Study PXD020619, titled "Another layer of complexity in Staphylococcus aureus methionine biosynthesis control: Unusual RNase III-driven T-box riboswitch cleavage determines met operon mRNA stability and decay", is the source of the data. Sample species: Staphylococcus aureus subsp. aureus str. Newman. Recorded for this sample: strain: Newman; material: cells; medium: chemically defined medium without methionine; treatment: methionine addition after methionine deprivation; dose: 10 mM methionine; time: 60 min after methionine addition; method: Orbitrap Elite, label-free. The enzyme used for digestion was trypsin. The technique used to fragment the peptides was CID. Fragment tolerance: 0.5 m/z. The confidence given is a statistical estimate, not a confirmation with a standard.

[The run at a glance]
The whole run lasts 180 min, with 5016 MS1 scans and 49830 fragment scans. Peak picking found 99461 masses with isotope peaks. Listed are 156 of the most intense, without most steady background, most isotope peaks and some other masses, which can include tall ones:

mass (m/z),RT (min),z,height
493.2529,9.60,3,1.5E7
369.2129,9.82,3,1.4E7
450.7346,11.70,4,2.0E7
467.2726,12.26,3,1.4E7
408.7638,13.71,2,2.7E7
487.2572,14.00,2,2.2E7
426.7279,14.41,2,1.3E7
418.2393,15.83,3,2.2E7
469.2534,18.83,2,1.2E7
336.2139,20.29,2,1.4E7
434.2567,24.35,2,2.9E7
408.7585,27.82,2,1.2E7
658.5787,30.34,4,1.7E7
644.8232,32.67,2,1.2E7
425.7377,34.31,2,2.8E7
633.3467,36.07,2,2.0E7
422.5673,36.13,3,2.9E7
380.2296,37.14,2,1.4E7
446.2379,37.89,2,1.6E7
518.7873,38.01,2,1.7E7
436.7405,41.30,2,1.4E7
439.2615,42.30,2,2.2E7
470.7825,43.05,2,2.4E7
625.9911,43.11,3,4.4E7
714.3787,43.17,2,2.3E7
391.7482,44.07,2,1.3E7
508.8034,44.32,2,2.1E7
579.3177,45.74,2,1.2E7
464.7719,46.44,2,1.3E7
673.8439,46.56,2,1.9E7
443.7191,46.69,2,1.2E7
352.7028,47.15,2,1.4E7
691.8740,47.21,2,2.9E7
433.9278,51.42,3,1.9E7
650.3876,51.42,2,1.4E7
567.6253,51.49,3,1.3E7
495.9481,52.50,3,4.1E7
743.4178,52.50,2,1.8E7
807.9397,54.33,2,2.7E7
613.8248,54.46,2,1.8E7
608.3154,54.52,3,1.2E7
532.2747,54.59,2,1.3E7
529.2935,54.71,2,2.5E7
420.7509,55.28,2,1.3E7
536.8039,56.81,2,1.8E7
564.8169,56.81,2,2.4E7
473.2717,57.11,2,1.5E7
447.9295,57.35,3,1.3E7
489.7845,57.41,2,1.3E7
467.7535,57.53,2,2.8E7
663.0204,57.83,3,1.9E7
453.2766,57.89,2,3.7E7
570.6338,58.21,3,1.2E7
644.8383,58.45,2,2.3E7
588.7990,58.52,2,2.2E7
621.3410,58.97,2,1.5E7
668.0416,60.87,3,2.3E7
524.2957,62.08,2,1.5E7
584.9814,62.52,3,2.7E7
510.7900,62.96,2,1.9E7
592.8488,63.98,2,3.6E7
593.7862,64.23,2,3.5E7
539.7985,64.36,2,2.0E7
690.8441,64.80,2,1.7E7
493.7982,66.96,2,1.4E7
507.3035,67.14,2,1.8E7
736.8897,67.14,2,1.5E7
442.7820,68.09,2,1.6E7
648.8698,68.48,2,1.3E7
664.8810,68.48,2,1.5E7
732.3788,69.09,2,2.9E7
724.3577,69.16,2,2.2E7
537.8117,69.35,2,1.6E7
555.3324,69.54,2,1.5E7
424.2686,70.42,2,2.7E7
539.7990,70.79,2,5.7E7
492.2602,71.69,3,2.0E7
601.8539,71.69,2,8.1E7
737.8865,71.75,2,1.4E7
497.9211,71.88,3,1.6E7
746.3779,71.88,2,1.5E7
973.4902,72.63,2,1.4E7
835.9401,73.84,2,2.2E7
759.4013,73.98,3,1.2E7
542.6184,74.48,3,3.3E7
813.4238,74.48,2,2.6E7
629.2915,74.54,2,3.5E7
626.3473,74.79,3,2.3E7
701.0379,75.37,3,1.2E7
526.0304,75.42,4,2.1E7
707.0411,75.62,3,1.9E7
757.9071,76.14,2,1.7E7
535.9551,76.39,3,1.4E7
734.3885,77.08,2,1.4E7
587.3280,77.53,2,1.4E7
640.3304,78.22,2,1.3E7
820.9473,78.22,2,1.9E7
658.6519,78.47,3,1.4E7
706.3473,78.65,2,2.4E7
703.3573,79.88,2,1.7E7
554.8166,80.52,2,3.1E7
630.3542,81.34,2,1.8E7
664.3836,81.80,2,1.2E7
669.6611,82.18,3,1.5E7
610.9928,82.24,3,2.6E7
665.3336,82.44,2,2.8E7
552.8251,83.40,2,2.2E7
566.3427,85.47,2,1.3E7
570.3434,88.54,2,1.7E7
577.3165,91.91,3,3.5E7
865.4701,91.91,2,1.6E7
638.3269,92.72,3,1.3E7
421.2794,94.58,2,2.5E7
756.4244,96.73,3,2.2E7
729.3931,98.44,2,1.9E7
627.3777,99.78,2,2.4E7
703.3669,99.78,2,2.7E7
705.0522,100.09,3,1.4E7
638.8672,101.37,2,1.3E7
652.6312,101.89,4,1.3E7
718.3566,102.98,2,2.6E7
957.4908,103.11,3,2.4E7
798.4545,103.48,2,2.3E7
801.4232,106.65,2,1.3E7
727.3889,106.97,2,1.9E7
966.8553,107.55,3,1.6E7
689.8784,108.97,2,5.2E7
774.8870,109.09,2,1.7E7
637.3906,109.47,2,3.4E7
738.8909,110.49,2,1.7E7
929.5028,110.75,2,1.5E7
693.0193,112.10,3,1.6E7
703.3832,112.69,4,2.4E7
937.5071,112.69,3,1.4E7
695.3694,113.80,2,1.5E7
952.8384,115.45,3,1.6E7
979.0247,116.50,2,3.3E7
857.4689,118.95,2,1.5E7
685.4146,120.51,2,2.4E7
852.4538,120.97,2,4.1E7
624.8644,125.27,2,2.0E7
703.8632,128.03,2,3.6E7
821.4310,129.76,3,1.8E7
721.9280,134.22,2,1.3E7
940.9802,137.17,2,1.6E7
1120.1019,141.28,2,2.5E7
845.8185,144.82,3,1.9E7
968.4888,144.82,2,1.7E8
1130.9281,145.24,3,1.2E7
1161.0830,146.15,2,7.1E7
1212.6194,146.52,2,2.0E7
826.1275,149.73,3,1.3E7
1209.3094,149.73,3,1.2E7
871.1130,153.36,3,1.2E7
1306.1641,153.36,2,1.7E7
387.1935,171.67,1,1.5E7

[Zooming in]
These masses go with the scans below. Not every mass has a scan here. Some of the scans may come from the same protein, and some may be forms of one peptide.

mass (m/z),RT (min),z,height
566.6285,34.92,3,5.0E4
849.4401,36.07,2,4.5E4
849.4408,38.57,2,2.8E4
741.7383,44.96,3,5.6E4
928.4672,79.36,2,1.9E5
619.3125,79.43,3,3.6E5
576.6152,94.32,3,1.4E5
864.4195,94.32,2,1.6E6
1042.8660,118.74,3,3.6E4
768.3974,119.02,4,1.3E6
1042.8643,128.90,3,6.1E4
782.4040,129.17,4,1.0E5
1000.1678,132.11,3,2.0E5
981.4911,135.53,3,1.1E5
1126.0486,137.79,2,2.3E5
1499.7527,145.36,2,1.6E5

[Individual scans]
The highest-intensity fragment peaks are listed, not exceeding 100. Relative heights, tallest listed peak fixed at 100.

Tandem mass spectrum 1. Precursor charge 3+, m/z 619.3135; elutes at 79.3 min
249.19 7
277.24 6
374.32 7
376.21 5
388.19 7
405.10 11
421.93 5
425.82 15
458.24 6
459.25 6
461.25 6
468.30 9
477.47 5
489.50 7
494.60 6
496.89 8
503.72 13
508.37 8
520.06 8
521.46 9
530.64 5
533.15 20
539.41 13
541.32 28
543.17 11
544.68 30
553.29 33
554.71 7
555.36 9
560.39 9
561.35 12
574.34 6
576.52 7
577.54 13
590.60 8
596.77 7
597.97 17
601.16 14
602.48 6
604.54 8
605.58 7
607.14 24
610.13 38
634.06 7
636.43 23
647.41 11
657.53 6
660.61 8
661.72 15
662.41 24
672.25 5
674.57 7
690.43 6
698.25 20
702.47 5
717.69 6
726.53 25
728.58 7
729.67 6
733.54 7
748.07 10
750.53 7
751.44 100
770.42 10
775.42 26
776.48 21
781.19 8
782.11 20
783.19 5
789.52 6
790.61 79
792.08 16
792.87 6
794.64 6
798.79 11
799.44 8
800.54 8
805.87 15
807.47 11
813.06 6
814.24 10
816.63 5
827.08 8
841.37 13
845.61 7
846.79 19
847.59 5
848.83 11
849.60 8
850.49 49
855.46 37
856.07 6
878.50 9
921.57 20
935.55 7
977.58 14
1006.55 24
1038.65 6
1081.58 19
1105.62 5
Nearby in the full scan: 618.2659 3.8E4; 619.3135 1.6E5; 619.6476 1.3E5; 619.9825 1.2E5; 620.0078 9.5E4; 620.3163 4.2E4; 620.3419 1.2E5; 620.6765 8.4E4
Likeliest peptide: KYLQEIC[+57.0215]AVDQDFVK (confidence 99%)
Source protein: Elongation factor Ts (tsf, P64054)
Ion assignments: 508.37 [y4]; 636.43 [y5]; 751.44 [y6]; 850.49 [y7]; 425.82 [y7 2+]; 921.57 [y8]; 461.25 [y8 2+]; 1081.58 [y9]; 541.32 [y9 2+]; 597.97 [y10 2+]; 726.53 [y12 2+]; 775.42 [b6]; 935.55 [b7]; 468.30 [b7 2+]; 1006.55 [b8]; 503.72 [b8 2+]; 1105.62 [b9]; 553.29 [b9 2+]; 805.87 [b13 2+]; 855.46 [b14 2+]; 662.41 [b5 or y11 2+]

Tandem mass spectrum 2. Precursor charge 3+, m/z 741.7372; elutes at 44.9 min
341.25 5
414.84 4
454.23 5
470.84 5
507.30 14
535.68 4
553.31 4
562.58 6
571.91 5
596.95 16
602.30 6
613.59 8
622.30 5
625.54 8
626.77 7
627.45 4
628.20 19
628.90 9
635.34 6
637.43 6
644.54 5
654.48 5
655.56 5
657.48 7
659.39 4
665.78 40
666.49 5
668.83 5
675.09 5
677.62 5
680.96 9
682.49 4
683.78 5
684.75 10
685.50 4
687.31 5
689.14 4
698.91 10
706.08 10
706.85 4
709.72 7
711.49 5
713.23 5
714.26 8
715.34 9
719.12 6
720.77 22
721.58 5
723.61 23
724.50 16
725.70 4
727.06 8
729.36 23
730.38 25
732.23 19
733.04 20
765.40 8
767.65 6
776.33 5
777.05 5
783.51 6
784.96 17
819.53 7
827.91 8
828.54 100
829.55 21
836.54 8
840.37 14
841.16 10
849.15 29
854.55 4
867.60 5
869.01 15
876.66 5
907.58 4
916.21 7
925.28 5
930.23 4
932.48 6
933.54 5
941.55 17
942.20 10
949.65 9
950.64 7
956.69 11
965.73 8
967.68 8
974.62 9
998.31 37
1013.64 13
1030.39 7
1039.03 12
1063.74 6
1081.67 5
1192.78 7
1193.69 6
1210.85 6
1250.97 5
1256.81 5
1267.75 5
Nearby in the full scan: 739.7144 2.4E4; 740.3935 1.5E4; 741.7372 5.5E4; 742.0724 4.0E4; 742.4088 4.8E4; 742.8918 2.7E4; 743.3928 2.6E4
Likeliest peptide: EVLK[+57.0215]QQALNEGKPENIVEK (confidence 85%)
Source protein: Elongation factor Ts (tsf, P64054)
Ion assignments: 602.30 [y5]; 828.54 [y7]; 956.69 [y8]; 1013.64 [y9]; 507.30 [y9 2+]; 571.91 [y10 2+]; 1256.81 [y11]; 628.90 [y11 2+]; 685.50 [y12 2+]; 720.77 [y13 2+]; 784.96 [y14 2+]; 849.15 [y15 2+]; 941.55 [y16 2+]; 998.31 [y17 2+]; 665.78 [y17 3+]; 655.56 [b5]; 783.51 [b6]; 854.55 [b7]; 967.68 [b8]; 1081.67 [b9]; 1210.85 [b10]; 1267.75 [b11]; 974.62 [b17 2+]; 637.43 [b5-H2O]; 836.54 [b7-H2O]; 949.65 [b8-H2O]; 596.95 [b10-H2O 2+]; 829.55 [y7 isotope]

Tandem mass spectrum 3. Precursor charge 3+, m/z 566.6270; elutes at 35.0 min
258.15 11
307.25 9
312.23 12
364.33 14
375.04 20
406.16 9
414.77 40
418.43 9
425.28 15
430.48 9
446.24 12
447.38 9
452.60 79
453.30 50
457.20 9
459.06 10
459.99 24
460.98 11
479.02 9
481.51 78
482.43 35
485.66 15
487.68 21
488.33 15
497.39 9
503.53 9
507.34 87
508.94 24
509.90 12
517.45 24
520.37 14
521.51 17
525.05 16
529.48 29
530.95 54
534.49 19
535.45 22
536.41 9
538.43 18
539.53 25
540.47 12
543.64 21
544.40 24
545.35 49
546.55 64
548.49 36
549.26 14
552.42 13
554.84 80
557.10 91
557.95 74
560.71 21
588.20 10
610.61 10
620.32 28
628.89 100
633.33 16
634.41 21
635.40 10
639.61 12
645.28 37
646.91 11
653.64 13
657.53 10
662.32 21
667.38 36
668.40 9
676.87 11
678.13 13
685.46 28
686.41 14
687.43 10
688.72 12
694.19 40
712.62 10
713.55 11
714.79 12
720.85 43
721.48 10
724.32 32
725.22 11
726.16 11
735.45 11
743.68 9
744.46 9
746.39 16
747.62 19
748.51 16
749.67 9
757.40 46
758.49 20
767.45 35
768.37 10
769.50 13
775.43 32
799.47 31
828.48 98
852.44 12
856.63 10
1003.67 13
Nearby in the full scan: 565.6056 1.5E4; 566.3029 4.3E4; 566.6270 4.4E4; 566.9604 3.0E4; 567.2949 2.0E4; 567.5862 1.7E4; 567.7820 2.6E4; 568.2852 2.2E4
Compared with scan 2, this peptide measures about 525.33 Da lighter. Shared peaks include scan 2's y7, y9 2+, y11 2+ and y13 2+. Moved by the same mass: scan 2's y9 to 488.33 (y4 here).
Likeliest peptide: QQ[+0.9840]ALNEGKPENIVEK (confidence 55%); else Q[+0.9840]QALNEGKPENIVEK (confidence 40%)
Same sequence; the site is what is uncertain.
Source protein: Elongation factor Ts (tsf, P64054)
Ion assignments (top candidate): 375.04 [y3]; 488.33 [y4]; 828.48 [y7]; 414.77 [y7 2+]; 479.02 [y8 2+]; 507.34 [y9 2+]; 628.89 [y11 2+]; 720.85 [y13 2+]; 662.32 [b12 2+]; 258.15 [b2 or y2-H2O]; 685.46 [y12 2+ or b6]

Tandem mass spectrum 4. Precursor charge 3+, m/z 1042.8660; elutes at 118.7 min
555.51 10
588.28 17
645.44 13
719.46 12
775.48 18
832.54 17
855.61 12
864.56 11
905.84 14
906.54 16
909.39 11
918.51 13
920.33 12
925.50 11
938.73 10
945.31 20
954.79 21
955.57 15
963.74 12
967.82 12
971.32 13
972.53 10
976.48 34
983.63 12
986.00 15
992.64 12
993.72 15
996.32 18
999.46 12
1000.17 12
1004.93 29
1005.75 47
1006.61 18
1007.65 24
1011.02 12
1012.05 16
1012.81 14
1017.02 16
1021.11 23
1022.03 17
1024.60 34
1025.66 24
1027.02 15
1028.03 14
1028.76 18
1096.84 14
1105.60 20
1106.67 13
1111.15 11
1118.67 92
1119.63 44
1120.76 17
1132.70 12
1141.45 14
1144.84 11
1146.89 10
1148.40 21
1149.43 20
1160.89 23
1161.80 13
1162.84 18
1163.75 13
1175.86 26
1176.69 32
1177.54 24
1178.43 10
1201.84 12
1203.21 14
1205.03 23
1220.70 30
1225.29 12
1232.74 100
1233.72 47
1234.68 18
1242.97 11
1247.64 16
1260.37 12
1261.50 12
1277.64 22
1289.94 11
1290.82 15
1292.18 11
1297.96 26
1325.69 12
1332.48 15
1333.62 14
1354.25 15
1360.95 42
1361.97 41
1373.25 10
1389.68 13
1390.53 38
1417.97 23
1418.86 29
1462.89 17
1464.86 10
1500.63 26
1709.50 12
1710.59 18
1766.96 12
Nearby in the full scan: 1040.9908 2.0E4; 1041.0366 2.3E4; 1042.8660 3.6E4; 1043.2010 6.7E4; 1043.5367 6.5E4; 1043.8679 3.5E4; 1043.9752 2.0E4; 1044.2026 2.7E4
Likeliest peptide: not identified

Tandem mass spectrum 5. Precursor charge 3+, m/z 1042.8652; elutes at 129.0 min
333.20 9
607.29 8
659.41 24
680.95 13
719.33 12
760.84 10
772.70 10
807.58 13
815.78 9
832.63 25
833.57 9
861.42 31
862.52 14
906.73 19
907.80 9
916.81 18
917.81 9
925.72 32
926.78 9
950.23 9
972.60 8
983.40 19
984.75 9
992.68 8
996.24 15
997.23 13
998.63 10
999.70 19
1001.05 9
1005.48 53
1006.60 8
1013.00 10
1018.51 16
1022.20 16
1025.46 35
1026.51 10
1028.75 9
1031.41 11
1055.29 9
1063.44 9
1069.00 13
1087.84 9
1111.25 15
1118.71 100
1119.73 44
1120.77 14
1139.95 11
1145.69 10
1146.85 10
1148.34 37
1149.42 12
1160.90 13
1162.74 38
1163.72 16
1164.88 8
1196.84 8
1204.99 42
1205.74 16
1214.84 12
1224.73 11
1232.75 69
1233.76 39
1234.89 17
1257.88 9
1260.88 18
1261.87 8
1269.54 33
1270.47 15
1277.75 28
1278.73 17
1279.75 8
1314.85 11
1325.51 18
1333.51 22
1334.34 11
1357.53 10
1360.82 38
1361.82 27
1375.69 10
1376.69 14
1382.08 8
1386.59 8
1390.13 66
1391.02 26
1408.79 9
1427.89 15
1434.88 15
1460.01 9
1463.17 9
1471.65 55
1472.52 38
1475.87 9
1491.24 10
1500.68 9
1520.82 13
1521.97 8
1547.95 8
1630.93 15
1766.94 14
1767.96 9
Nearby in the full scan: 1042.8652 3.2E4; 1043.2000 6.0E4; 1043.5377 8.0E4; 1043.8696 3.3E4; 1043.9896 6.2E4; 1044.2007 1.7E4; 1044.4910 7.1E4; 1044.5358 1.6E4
Likeliest peptide: K[+57.0215]YLQEIC[+57.0215]AVDQDFVKNPDVTVEAFLK (confidence 55%); else [+57.0215]-KYLQEIC[+57.0215]AVDQDFVKNPDVTVEAFLK (confidence 15%); else KYLQE[+57.0215]IC[+57.0215]AVDQDFVKNPDVTVEAFLK (confidence 5%)
Same sequence; the site is what is uncertain.
Source protein: Elongation factor Ts (tsf, P64054), if the peptide is right
Ion assignments (top candidate): 807.58 [y7]; 906.73 [y8]; 1118.71 [y10]; 1232.75 [y11]; 1360.82 [y12]; 680.95 [y12 2+]; 1460.01 [y13]; 861.42 [y15 2+]; 925.72 [y16 2+]; 983.40 [y17 2+]; 1148.34 [y20 2+]; 1204.99 [y21 2+]; 1269.54 [y22 2+]; 1333.51 [y23 2+]; 1390.13 [y24 2+]; 1471.65 [y25 2+]; 832.63 [b6]; 992.68 [b7]; 1162.74 [b9]; 1277.75 [b10]; 1520.82 [b12]; 1766.94 [b14]; 1005.48 [b16 2+]; 1111.25 [b18 2+]; 1160.90 [b19 2+]; 1325.51 [b22 2+]; 1145.69 [b9-NH3]; 996.24 [b16-H2O 2+]; 833.57 [b6 isotope]; 907.80 [y8 isotope]; 1119.73 [y10 isotope]; 1163.72 [b9 isotope]; 1233.76 [y11 isotope]; 1278.73 [b10 isotope]; 1361.82 [y12 isotope]; 1521.97 [b12 isotope]; 1767.96 [b14 isotope]

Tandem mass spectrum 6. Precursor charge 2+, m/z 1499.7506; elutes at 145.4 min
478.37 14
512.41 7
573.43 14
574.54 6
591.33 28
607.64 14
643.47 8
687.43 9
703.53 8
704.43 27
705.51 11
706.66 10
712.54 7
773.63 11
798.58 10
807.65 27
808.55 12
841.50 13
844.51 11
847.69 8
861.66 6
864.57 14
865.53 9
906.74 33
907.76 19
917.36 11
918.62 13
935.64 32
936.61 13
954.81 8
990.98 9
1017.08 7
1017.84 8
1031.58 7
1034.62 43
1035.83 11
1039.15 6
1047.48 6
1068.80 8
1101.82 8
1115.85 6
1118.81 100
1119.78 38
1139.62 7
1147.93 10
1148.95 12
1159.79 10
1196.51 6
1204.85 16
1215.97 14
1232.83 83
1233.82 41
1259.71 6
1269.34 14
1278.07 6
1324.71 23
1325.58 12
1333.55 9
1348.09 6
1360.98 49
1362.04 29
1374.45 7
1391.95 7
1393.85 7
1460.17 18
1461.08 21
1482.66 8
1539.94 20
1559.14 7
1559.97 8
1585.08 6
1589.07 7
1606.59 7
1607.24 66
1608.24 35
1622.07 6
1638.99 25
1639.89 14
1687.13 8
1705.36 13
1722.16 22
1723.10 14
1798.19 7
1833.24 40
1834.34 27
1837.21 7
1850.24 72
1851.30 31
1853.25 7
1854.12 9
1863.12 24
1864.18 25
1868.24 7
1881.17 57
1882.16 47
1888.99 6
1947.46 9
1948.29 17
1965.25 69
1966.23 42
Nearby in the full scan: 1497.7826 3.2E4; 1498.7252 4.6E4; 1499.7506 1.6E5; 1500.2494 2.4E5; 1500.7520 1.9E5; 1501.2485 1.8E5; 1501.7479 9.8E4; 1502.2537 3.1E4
Likeliest peptide: [+57.0215]-YLQEIC[+57.0215]AVDQDFVKNPDVTVEAFLK (confidence 60%)
Source protein: Elongation factor Ts (tsf, P64054), if the peptide is right
Ion assignments: 478.37 [y4]; 607.64 [y5]; 706.66 [y6]; 807.65 [y7]; 906.74 [y8]; 1118.81 [y10]; 1232.83 [y11]; 1360.98 [y12]; 1607.24 [y14]; 1722.16 [y15]; 861.66 [y15 2+]; 1850.24 [y16]; 1965.25 [y17]; 1204.85 [y21 2+]; 1269.34 [y22 2+]; 1333.55 [y23 2+]; 591.33 [b4]; 704.43 [b5]; 864.57 [b6]; 935.64 [b7]; 1034.62 [b8]; 1539.94 [b12]; 1638.99 [b13]; 1881.17 [b15]; 1101.82 [y10-NH3]; 1589.07 [y14-H2O]; 573.43 [b4-H2O]; 847.69 [b6-NH3]; 918.62 [b7-NH3]; 1259.71 [b10-H2O]; 1622.07 [b13-NH3]; 1863.12 [b15-H2O]; 705.51 [b5 isotope]; 808.55 [y7 isotope]; 865.53 [b6 isotope]; 907.76 [y8 isotope]; 936.61 [b7 isotope]; 1119.78 [y10 isotope]; 1233.82 [y11 isotope]; 1362.04 [y12 isotope]; 1608.24 [y14 isotope]; 1639.89 [b13 isotope]; 1723.10 [y15 isotope]; 1851.30 [y16 isotope]; 1864.18 [b15-H2O isotope]; 1882.16 [b15 isotope]; 1966.23 [y17 isotope]

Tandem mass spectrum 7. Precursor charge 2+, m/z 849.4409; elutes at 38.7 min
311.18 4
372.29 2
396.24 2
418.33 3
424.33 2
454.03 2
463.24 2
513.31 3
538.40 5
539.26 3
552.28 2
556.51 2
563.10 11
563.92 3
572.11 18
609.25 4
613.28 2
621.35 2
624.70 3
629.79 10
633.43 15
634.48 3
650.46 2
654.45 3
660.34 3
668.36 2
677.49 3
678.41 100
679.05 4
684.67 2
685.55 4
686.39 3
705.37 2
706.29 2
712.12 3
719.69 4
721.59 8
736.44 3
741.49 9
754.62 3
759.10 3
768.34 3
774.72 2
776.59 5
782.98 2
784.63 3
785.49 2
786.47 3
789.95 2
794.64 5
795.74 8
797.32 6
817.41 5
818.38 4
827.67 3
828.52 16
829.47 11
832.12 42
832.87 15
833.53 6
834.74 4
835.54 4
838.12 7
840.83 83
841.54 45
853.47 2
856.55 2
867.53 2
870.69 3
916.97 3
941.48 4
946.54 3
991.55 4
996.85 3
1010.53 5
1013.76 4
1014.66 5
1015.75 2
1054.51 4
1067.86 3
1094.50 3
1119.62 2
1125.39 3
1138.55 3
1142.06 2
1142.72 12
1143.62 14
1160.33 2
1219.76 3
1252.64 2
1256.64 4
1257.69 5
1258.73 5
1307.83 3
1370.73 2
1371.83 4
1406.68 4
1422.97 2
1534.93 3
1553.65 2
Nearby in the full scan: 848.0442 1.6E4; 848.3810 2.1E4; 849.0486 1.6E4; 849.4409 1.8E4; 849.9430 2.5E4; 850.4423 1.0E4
Compared with scan 2, the neutral mass is about 525.32 Da lighter. Recurring here: scan 2's y7, y9 and y10 2+.
Likeliest peptide: QQALN[+0.9840]EGKPENIVEK (confidence 98%)
Source protein: Elongation factor Ts (tsf, P64054)
Ion assignments: 828.52 [y7]; 1013.76 [y9]; 1142.72 [y10]; 572.11 [y10 2+]; 1257.69 [y11]; 629.79 [y11 2+]; 1370.73 [y12]; 721.59 [y13 2+]; 563.10 [y10-H2O 2+]; 311.18 [b3-NH3]; 424.33 [b4-NH3]; 538.40 [b5-H2O]; 668.36 [b6-NH3]; 853.47 [b8-NH3]; 840.83 [precursor-H2O 2+]; 829.47 [y7 isotope]; 1258.73 [y11 isotope]

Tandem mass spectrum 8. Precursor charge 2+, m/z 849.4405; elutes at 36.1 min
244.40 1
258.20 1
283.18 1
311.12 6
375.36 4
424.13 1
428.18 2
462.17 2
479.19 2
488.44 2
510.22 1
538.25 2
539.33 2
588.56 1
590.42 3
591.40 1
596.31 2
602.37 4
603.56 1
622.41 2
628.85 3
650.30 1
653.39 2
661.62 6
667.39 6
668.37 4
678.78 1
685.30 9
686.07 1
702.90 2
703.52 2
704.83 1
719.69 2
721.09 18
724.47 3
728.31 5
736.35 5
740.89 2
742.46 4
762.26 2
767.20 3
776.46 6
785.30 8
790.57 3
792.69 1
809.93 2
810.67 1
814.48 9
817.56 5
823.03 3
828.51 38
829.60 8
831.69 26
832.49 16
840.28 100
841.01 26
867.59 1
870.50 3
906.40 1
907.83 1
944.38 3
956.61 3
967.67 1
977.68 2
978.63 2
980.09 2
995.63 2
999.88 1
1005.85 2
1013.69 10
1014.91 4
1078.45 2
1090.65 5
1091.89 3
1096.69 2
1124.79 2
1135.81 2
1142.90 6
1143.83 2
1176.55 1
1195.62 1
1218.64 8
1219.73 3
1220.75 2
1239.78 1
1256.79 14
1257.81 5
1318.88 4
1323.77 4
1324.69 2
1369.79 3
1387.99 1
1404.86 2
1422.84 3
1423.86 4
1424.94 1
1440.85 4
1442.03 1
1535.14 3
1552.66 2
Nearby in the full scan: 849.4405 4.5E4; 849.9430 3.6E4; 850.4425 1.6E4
Against scan 2, the neutral mass is about 525.32 Da lighter. Recurring here: scan 2's y5, y7, y8, y9, y11, y13 2+ and y14 2+. Moved by the same mass: scan 2's b10 to 685.30 (b6 here), b11 to 742.46 (b7 here).
Likeliest peptide: Q[+0.9840]QALNEGKPENIVEK (confidence 60%); else QQ[+0.9840]ALNEGKPENIVEK (confidence 35%)
Same sequence; the site is what is uncertain.
Source protein: Elongation factor Ts (tsf, P64054)
Ion assignments (top candidate): 375.36 [y3]; 488.44 [y4]; 602.37 [y5]; 828.51 [y7]; 956.61 [y8]; 1013.69 [y9]; 1256.79 [y11]; 1369.79 [y12]; 1440.85 [y13]; 721.09 [y13 2+]; 785.30 [y14 2+]; 685.30 [b6]; 742.46 [b7]; 870.50 [b8]; 1323.77 [b12]; 995.63 [y9-H2O]; 1124.79 [y10-H2O]; 1423.86 [y13-NH3]; 539.33 [b5-NH3]; 667.39 [b6-H2O]; 724.47 [b7-H2O]; 840.28 [precursor-H2O 2+]; 603.56 [y5 isotope]; 829.60 [y7 isotope]; 1257.81 [y11 isotope]; 1324.69 [b12 isotope]; 1424.94 [y13-NH3 isotope]; 1442.03 [y13 isotope]

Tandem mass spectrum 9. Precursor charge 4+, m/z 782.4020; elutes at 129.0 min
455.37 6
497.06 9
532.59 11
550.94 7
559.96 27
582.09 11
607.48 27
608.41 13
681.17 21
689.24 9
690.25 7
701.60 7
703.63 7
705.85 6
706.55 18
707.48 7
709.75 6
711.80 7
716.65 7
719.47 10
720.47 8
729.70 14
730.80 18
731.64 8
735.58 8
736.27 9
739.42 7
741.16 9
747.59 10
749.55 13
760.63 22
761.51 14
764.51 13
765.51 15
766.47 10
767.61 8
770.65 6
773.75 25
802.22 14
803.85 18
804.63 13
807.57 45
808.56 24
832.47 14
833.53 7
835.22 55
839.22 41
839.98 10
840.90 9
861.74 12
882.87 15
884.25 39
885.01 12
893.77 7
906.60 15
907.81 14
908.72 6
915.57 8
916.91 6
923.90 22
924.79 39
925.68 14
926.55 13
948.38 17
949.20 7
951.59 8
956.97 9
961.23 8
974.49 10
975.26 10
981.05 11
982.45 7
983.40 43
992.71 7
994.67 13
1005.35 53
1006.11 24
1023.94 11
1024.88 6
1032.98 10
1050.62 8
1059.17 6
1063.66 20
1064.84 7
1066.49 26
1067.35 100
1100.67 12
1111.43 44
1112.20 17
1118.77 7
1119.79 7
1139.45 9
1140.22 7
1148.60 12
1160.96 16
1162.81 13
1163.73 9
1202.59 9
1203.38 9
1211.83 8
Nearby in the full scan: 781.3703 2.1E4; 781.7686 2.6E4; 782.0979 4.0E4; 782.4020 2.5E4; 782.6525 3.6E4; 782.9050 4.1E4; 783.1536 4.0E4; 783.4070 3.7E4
Likeliest peptide: unassigned

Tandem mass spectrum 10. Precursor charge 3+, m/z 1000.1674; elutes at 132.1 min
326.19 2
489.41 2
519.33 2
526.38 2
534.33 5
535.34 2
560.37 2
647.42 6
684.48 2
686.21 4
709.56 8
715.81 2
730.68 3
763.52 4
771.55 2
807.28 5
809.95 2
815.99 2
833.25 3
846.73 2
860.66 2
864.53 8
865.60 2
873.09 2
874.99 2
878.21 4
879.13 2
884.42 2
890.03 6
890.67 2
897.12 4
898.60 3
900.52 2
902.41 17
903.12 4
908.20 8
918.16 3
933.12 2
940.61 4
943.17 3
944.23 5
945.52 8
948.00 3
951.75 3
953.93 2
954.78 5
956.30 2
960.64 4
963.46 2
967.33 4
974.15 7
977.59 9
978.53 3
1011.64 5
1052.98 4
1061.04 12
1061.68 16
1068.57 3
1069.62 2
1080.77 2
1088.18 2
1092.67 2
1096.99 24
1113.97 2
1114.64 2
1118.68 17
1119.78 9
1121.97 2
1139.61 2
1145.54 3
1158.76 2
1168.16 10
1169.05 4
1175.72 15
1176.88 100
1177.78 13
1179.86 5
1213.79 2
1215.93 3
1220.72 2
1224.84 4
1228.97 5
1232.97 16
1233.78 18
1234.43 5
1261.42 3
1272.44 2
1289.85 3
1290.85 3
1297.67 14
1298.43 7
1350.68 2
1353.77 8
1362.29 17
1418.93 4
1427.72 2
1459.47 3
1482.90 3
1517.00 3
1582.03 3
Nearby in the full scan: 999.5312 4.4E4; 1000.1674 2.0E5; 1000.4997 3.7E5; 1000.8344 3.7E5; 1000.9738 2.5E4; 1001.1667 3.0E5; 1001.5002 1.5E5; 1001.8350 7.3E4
Likeliest peptide: YLQEIC[+57.0215]AVDQDFVKNPDVTVE[+57.0215]AFLK (confidence 40%); else YLQEIC[+57.0215]AVDQDFVKNPDVTVEAFLK[+57.0215] (confidence 25%)
Same sequence; the site is what is uncertain.
Source protein: Elongation factor Ts (tsf, P64054), if the peptide is right
Ion assignments (top candidate): 763.52 [y6]; 864.53 [y7]; 1175.72 [y10]; 1289.85 [y11]; 709.56 [y12 2+]; 1517.00 [y13]; 890.03 [y15 2+]; 1011.64 [y17 2+]; 1061.04 [y18 2+]; 1096.99 [y19 2+]; 1176.88 [y20 2+]; 1232.97 [y21 2+]; 1297.67 [y22 2+]; 908.20 [y23 3+]; 534.33 [b4]; 977.59 [b8]; 1092.67 [b9]; 1220.72 [b10]; 1118.68 [b19 2+]; 902.41 [y23-H2O 3+]; 535.34 [b4 isotope]; 865.60 [y7 isotope]; 978.53 [b8 isotope]; 1290.85 [y11 isotope]

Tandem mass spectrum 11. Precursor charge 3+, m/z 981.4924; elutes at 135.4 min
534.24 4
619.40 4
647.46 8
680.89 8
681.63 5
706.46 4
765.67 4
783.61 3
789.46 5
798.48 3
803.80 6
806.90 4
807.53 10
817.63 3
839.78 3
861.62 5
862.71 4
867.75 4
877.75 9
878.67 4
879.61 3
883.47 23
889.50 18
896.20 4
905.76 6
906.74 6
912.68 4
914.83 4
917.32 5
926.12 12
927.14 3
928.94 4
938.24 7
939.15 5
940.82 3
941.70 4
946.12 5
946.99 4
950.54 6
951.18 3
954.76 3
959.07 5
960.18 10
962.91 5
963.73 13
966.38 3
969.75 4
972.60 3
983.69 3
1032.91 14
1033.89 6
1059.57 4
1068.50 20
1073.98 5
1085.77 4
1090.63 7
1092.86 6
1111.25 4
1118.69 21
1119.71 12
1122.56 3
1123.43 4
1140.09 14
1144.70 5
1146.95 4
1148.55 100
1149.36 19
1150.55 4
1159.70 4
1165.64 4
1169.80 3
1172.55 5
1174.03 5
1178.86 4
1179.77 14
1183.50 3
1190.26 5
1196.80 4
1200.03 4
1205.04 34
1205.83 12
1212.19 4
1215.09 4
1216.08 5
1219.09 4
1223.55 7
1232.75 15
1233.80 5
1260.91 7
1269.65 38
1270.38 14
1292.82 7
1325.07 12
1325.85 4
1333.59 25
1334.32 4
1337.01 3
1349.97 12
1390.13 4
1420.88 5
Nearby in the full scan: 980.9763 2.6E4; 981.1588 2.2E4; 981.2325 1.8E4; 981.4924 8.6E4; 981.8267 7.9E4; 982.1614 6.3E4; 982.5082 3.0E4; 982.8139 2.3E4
Likeliest peptide: YLQEIC[+57.0215]AVDQ[+0.9840]DFVKNPDVTVEAFLK (confidence 85%); else YLQEIC[+57.0215]AVDQDFVKN[+0.9840]PDVTVEAFLK (confidence 10%)
Same sequence; the site is what is uncertain.
Source protein: Elongation factor Ts (tsf, P64054)
Ion assignments (top candidate): 706.46 [y6]; 807.53 [y7]; 1118.69 [y10]; 1232.75 [y11]; 926.12 [y16 2+]; 1032.91 [y18 2+]; 1148.55 [y20 2+]; 1205.04 [y21 2+]; 1269.65 [y22 2+]; 534.24 [b4]; 647.46 [b5]; 889.50 [y8-NH3 or y23 3+]; 1068.50 [b18 2+ or y19 2+]; 1119.71 [y10 isotope]; 1233.80 [y11 isotope]

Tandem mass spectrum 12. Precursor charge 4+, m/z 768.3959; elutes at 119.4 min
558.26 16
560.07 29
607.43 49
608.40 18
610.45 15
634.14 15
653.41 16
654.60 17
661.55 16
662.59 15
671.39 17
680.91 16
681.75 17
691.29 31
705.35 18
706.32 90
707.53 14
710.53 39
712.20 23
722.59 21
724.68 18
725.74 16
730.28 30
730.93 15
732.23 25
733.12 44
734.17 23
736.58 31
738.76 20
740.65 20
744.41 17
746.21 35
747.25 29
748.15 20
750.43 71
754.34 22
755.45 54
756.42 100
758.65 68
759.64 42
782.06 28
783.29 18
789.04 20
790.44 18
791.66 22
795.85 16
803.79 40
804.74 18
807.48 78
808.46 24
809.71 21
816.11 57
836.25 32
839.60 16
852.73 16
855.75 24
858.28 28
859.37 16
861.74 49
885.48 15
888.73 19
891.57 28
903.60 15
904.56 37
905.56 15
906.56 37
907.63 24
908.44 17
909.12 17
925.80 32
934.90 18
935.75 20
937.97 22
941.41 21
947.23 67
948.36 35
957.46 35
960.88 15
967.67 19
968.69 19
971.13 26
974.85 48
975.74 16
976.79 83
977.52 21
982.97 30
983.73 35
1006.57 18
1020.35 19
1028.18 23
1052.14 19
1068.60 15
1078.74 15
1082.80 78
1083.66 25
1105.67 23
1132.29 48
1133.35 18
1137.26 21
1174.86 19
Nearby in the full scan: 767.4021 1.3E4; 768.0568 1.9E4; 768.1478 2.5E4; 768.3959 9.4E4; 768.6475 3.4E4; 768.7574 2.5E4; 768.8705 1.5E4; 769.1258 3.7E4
Likeliest peptide: KYLQEIC[+57.0215]AVDQDFVKNPDVTVEAFLK selected as M+1 (confidence 85%)
Source protein: Elongation factor Ts (tsf, P64054)
Ion assignments: 607.43 [y5]; 706.32 [y6]; 807.48 [y7]; 906.56 [y8]; 861.74 [y15 2+]; 925.80 [y16 2+]; 1006.57 [b8]; 1105.67 [b9]; 976.79 [b16 2+]; 1082.80 [b18 2+]; 1132.29 [b19 2+]; 803.79 [y14 2+ or y21 3+]; 608.40 [y5 isotope]; 808.46 [y7 isotope]; 907.63 [y8 isotope]

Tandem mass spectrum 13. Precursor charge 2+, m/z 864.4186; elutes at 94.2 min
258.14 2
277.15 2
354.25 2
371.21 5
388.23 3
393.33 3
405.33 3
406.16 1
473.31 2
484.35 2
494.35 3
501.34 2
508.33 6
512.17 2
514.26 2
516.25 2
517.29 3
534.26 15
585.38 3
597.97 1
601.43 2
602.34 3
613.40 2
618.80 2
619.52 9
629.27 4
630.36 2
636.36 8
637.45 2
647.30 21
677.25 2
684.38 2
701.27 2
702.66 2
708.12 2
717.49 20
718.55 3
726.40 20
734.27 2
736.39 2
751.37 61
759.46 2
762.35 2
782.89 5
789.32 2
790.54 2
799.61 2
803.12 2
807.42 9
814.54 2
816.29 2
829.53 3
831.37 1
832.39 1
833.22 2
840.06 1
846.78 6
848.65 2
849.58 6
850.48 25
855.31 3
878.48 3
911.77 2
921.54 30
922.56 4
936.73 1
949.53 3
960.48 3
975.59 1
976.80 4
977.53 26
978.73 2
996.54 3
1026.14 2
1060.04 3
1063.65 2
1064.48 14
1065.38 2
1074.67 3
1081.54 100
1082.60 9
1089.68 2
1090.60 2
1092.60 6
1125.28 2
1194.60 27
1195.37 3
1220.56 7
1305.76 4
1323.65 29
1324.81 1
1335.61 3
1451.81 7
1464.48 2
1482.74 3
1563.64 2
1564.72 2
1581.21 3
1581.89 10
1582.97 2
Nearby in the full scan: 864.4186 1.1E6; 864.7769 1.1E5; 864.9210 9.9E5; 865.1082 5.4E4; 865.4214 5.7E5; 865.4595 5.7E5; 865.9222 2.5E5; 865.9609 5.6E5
Against scan 1, this peptide measures about 128.10 Da lighter. The peaks in common include that scan's y4, y5, y6, y7, y8, y9 and y12 2+. Shifted by that mass: scan 1's b6 to 647.30 (b5 here), b7 to 807.42 (b6 here), b8 to 878.48 (b7 here), b9 to 977.53 (b8 here).
Likeliest peptide: YLQEIC[+57.0215]AVDQDFVK (confidence 99%)
Source protein: Elongation factor Ts (tsf, P64054)
Ion assignments: 393.33 [y3]; 508.33 [y4]; 636.36 [y5]; 751.37 [y6]; 850.48 [y7]; 921.54 [y8]; 1081.54 [y9]; 1194.60 [y10]; 1323.65 [y11]; 1451.81 [y12]; 726.40 [y12 2+]; 782.89 [y13 2+]; 405.33 [b3]; 534.26 [b4]; 647.30 [b5]; 807.42 [b6]; 878.48 [b7]; 977.53 [b8]; 1092.60 [b9]; 1220.56 [b10]; 1335.61 [b11]; 1482.74 [b12]; 1581.89 [b13]; 1064.48 [y9-NH3]; 1305.76 [y11-H2O]; 717.49 [y12-H2O 2+]; 388.23 [b3-NH3]; 516.25 [b4-H2O]; 517.29 [b4-NH3]; 789.32 [b6-H2O]; 960.48 [b8-NH3]; 1074.67 [b9-H2O]; 949.53 [a8]; 637.45 [y5 isotope]; 922.56 [y8 isotope]; 978.73 [b8 isotope]; 1065.38 [y9-NH3 isotope]; 1082.60 [y9 isotope]; 1324.81 [y11 isotope]; 1582.97 [b13 isotope]

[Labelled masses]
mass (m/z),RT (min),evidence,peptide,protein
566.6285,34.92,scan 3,QQ[+0.9840]ALNEGKPENIVEK (site uncertain),tsf
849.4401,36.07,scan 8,Q[+0.9840]QALNEGKPENIVEK (site uncertain),tsf
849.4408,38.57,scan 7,QQALN[+0.9840]EGKPENIVEK,tsf
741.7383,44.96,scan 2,EVLK[+57.0215]QQALNEGKPENIVEK,tsf
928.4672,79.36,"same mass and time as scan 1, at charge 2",KYLQEIC[+57.0215]AVDQDFVK,tsf
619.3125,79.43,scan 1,KYLQEIC[+57.0215]AVDQDFVK,tsf
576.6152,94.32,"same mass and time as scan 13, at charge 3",YLQEIC[+57.0215]AVDQDFVK,tsf
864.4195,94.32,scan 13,YLQEIC[+57.0215]AVDQDFVK,tsf
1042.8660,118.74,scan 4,no label,-
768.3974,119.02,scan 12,KYLQEIC[+57.0215]AVDQDFVKNPDVTVEAFLK selected as M+1,tsf
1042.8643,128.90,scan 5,K[+57.0215]YLQEIC[+57.0215]AVDQDFVKNPDVTVEAFLK (uncertain),"tsf, if the peptide is right"
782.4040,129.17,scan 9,no label,-
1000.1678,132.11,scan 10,YLQEIC[+57.0215]AVDQDFVKNPDVTVE[+57.0215]AFLK (only a guess),"tsf, if the peptide is right"
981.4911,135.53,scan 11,YLQEIC[+57.0215]AVDQ[+0.9840]DFVKNPDVTVEAFLK (site uncertain),tsf
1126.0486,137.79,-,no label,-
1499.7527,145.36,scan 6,[+57.0215]-YLQEIC[+57.0215]AVDQDFVKNPDVTVEAFLK (uncertain),"tsf, if the peptide is right"

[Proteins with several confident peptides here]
- Scans 1, 2, 3, 7, 8, 11, 12 and 13: 6 peptides of Elongation factor Ts (tsf, P64054). These scans cover residues 208-226 and 234-259 of its 293 residues. Scans 5, 6 and 10 may belong here too.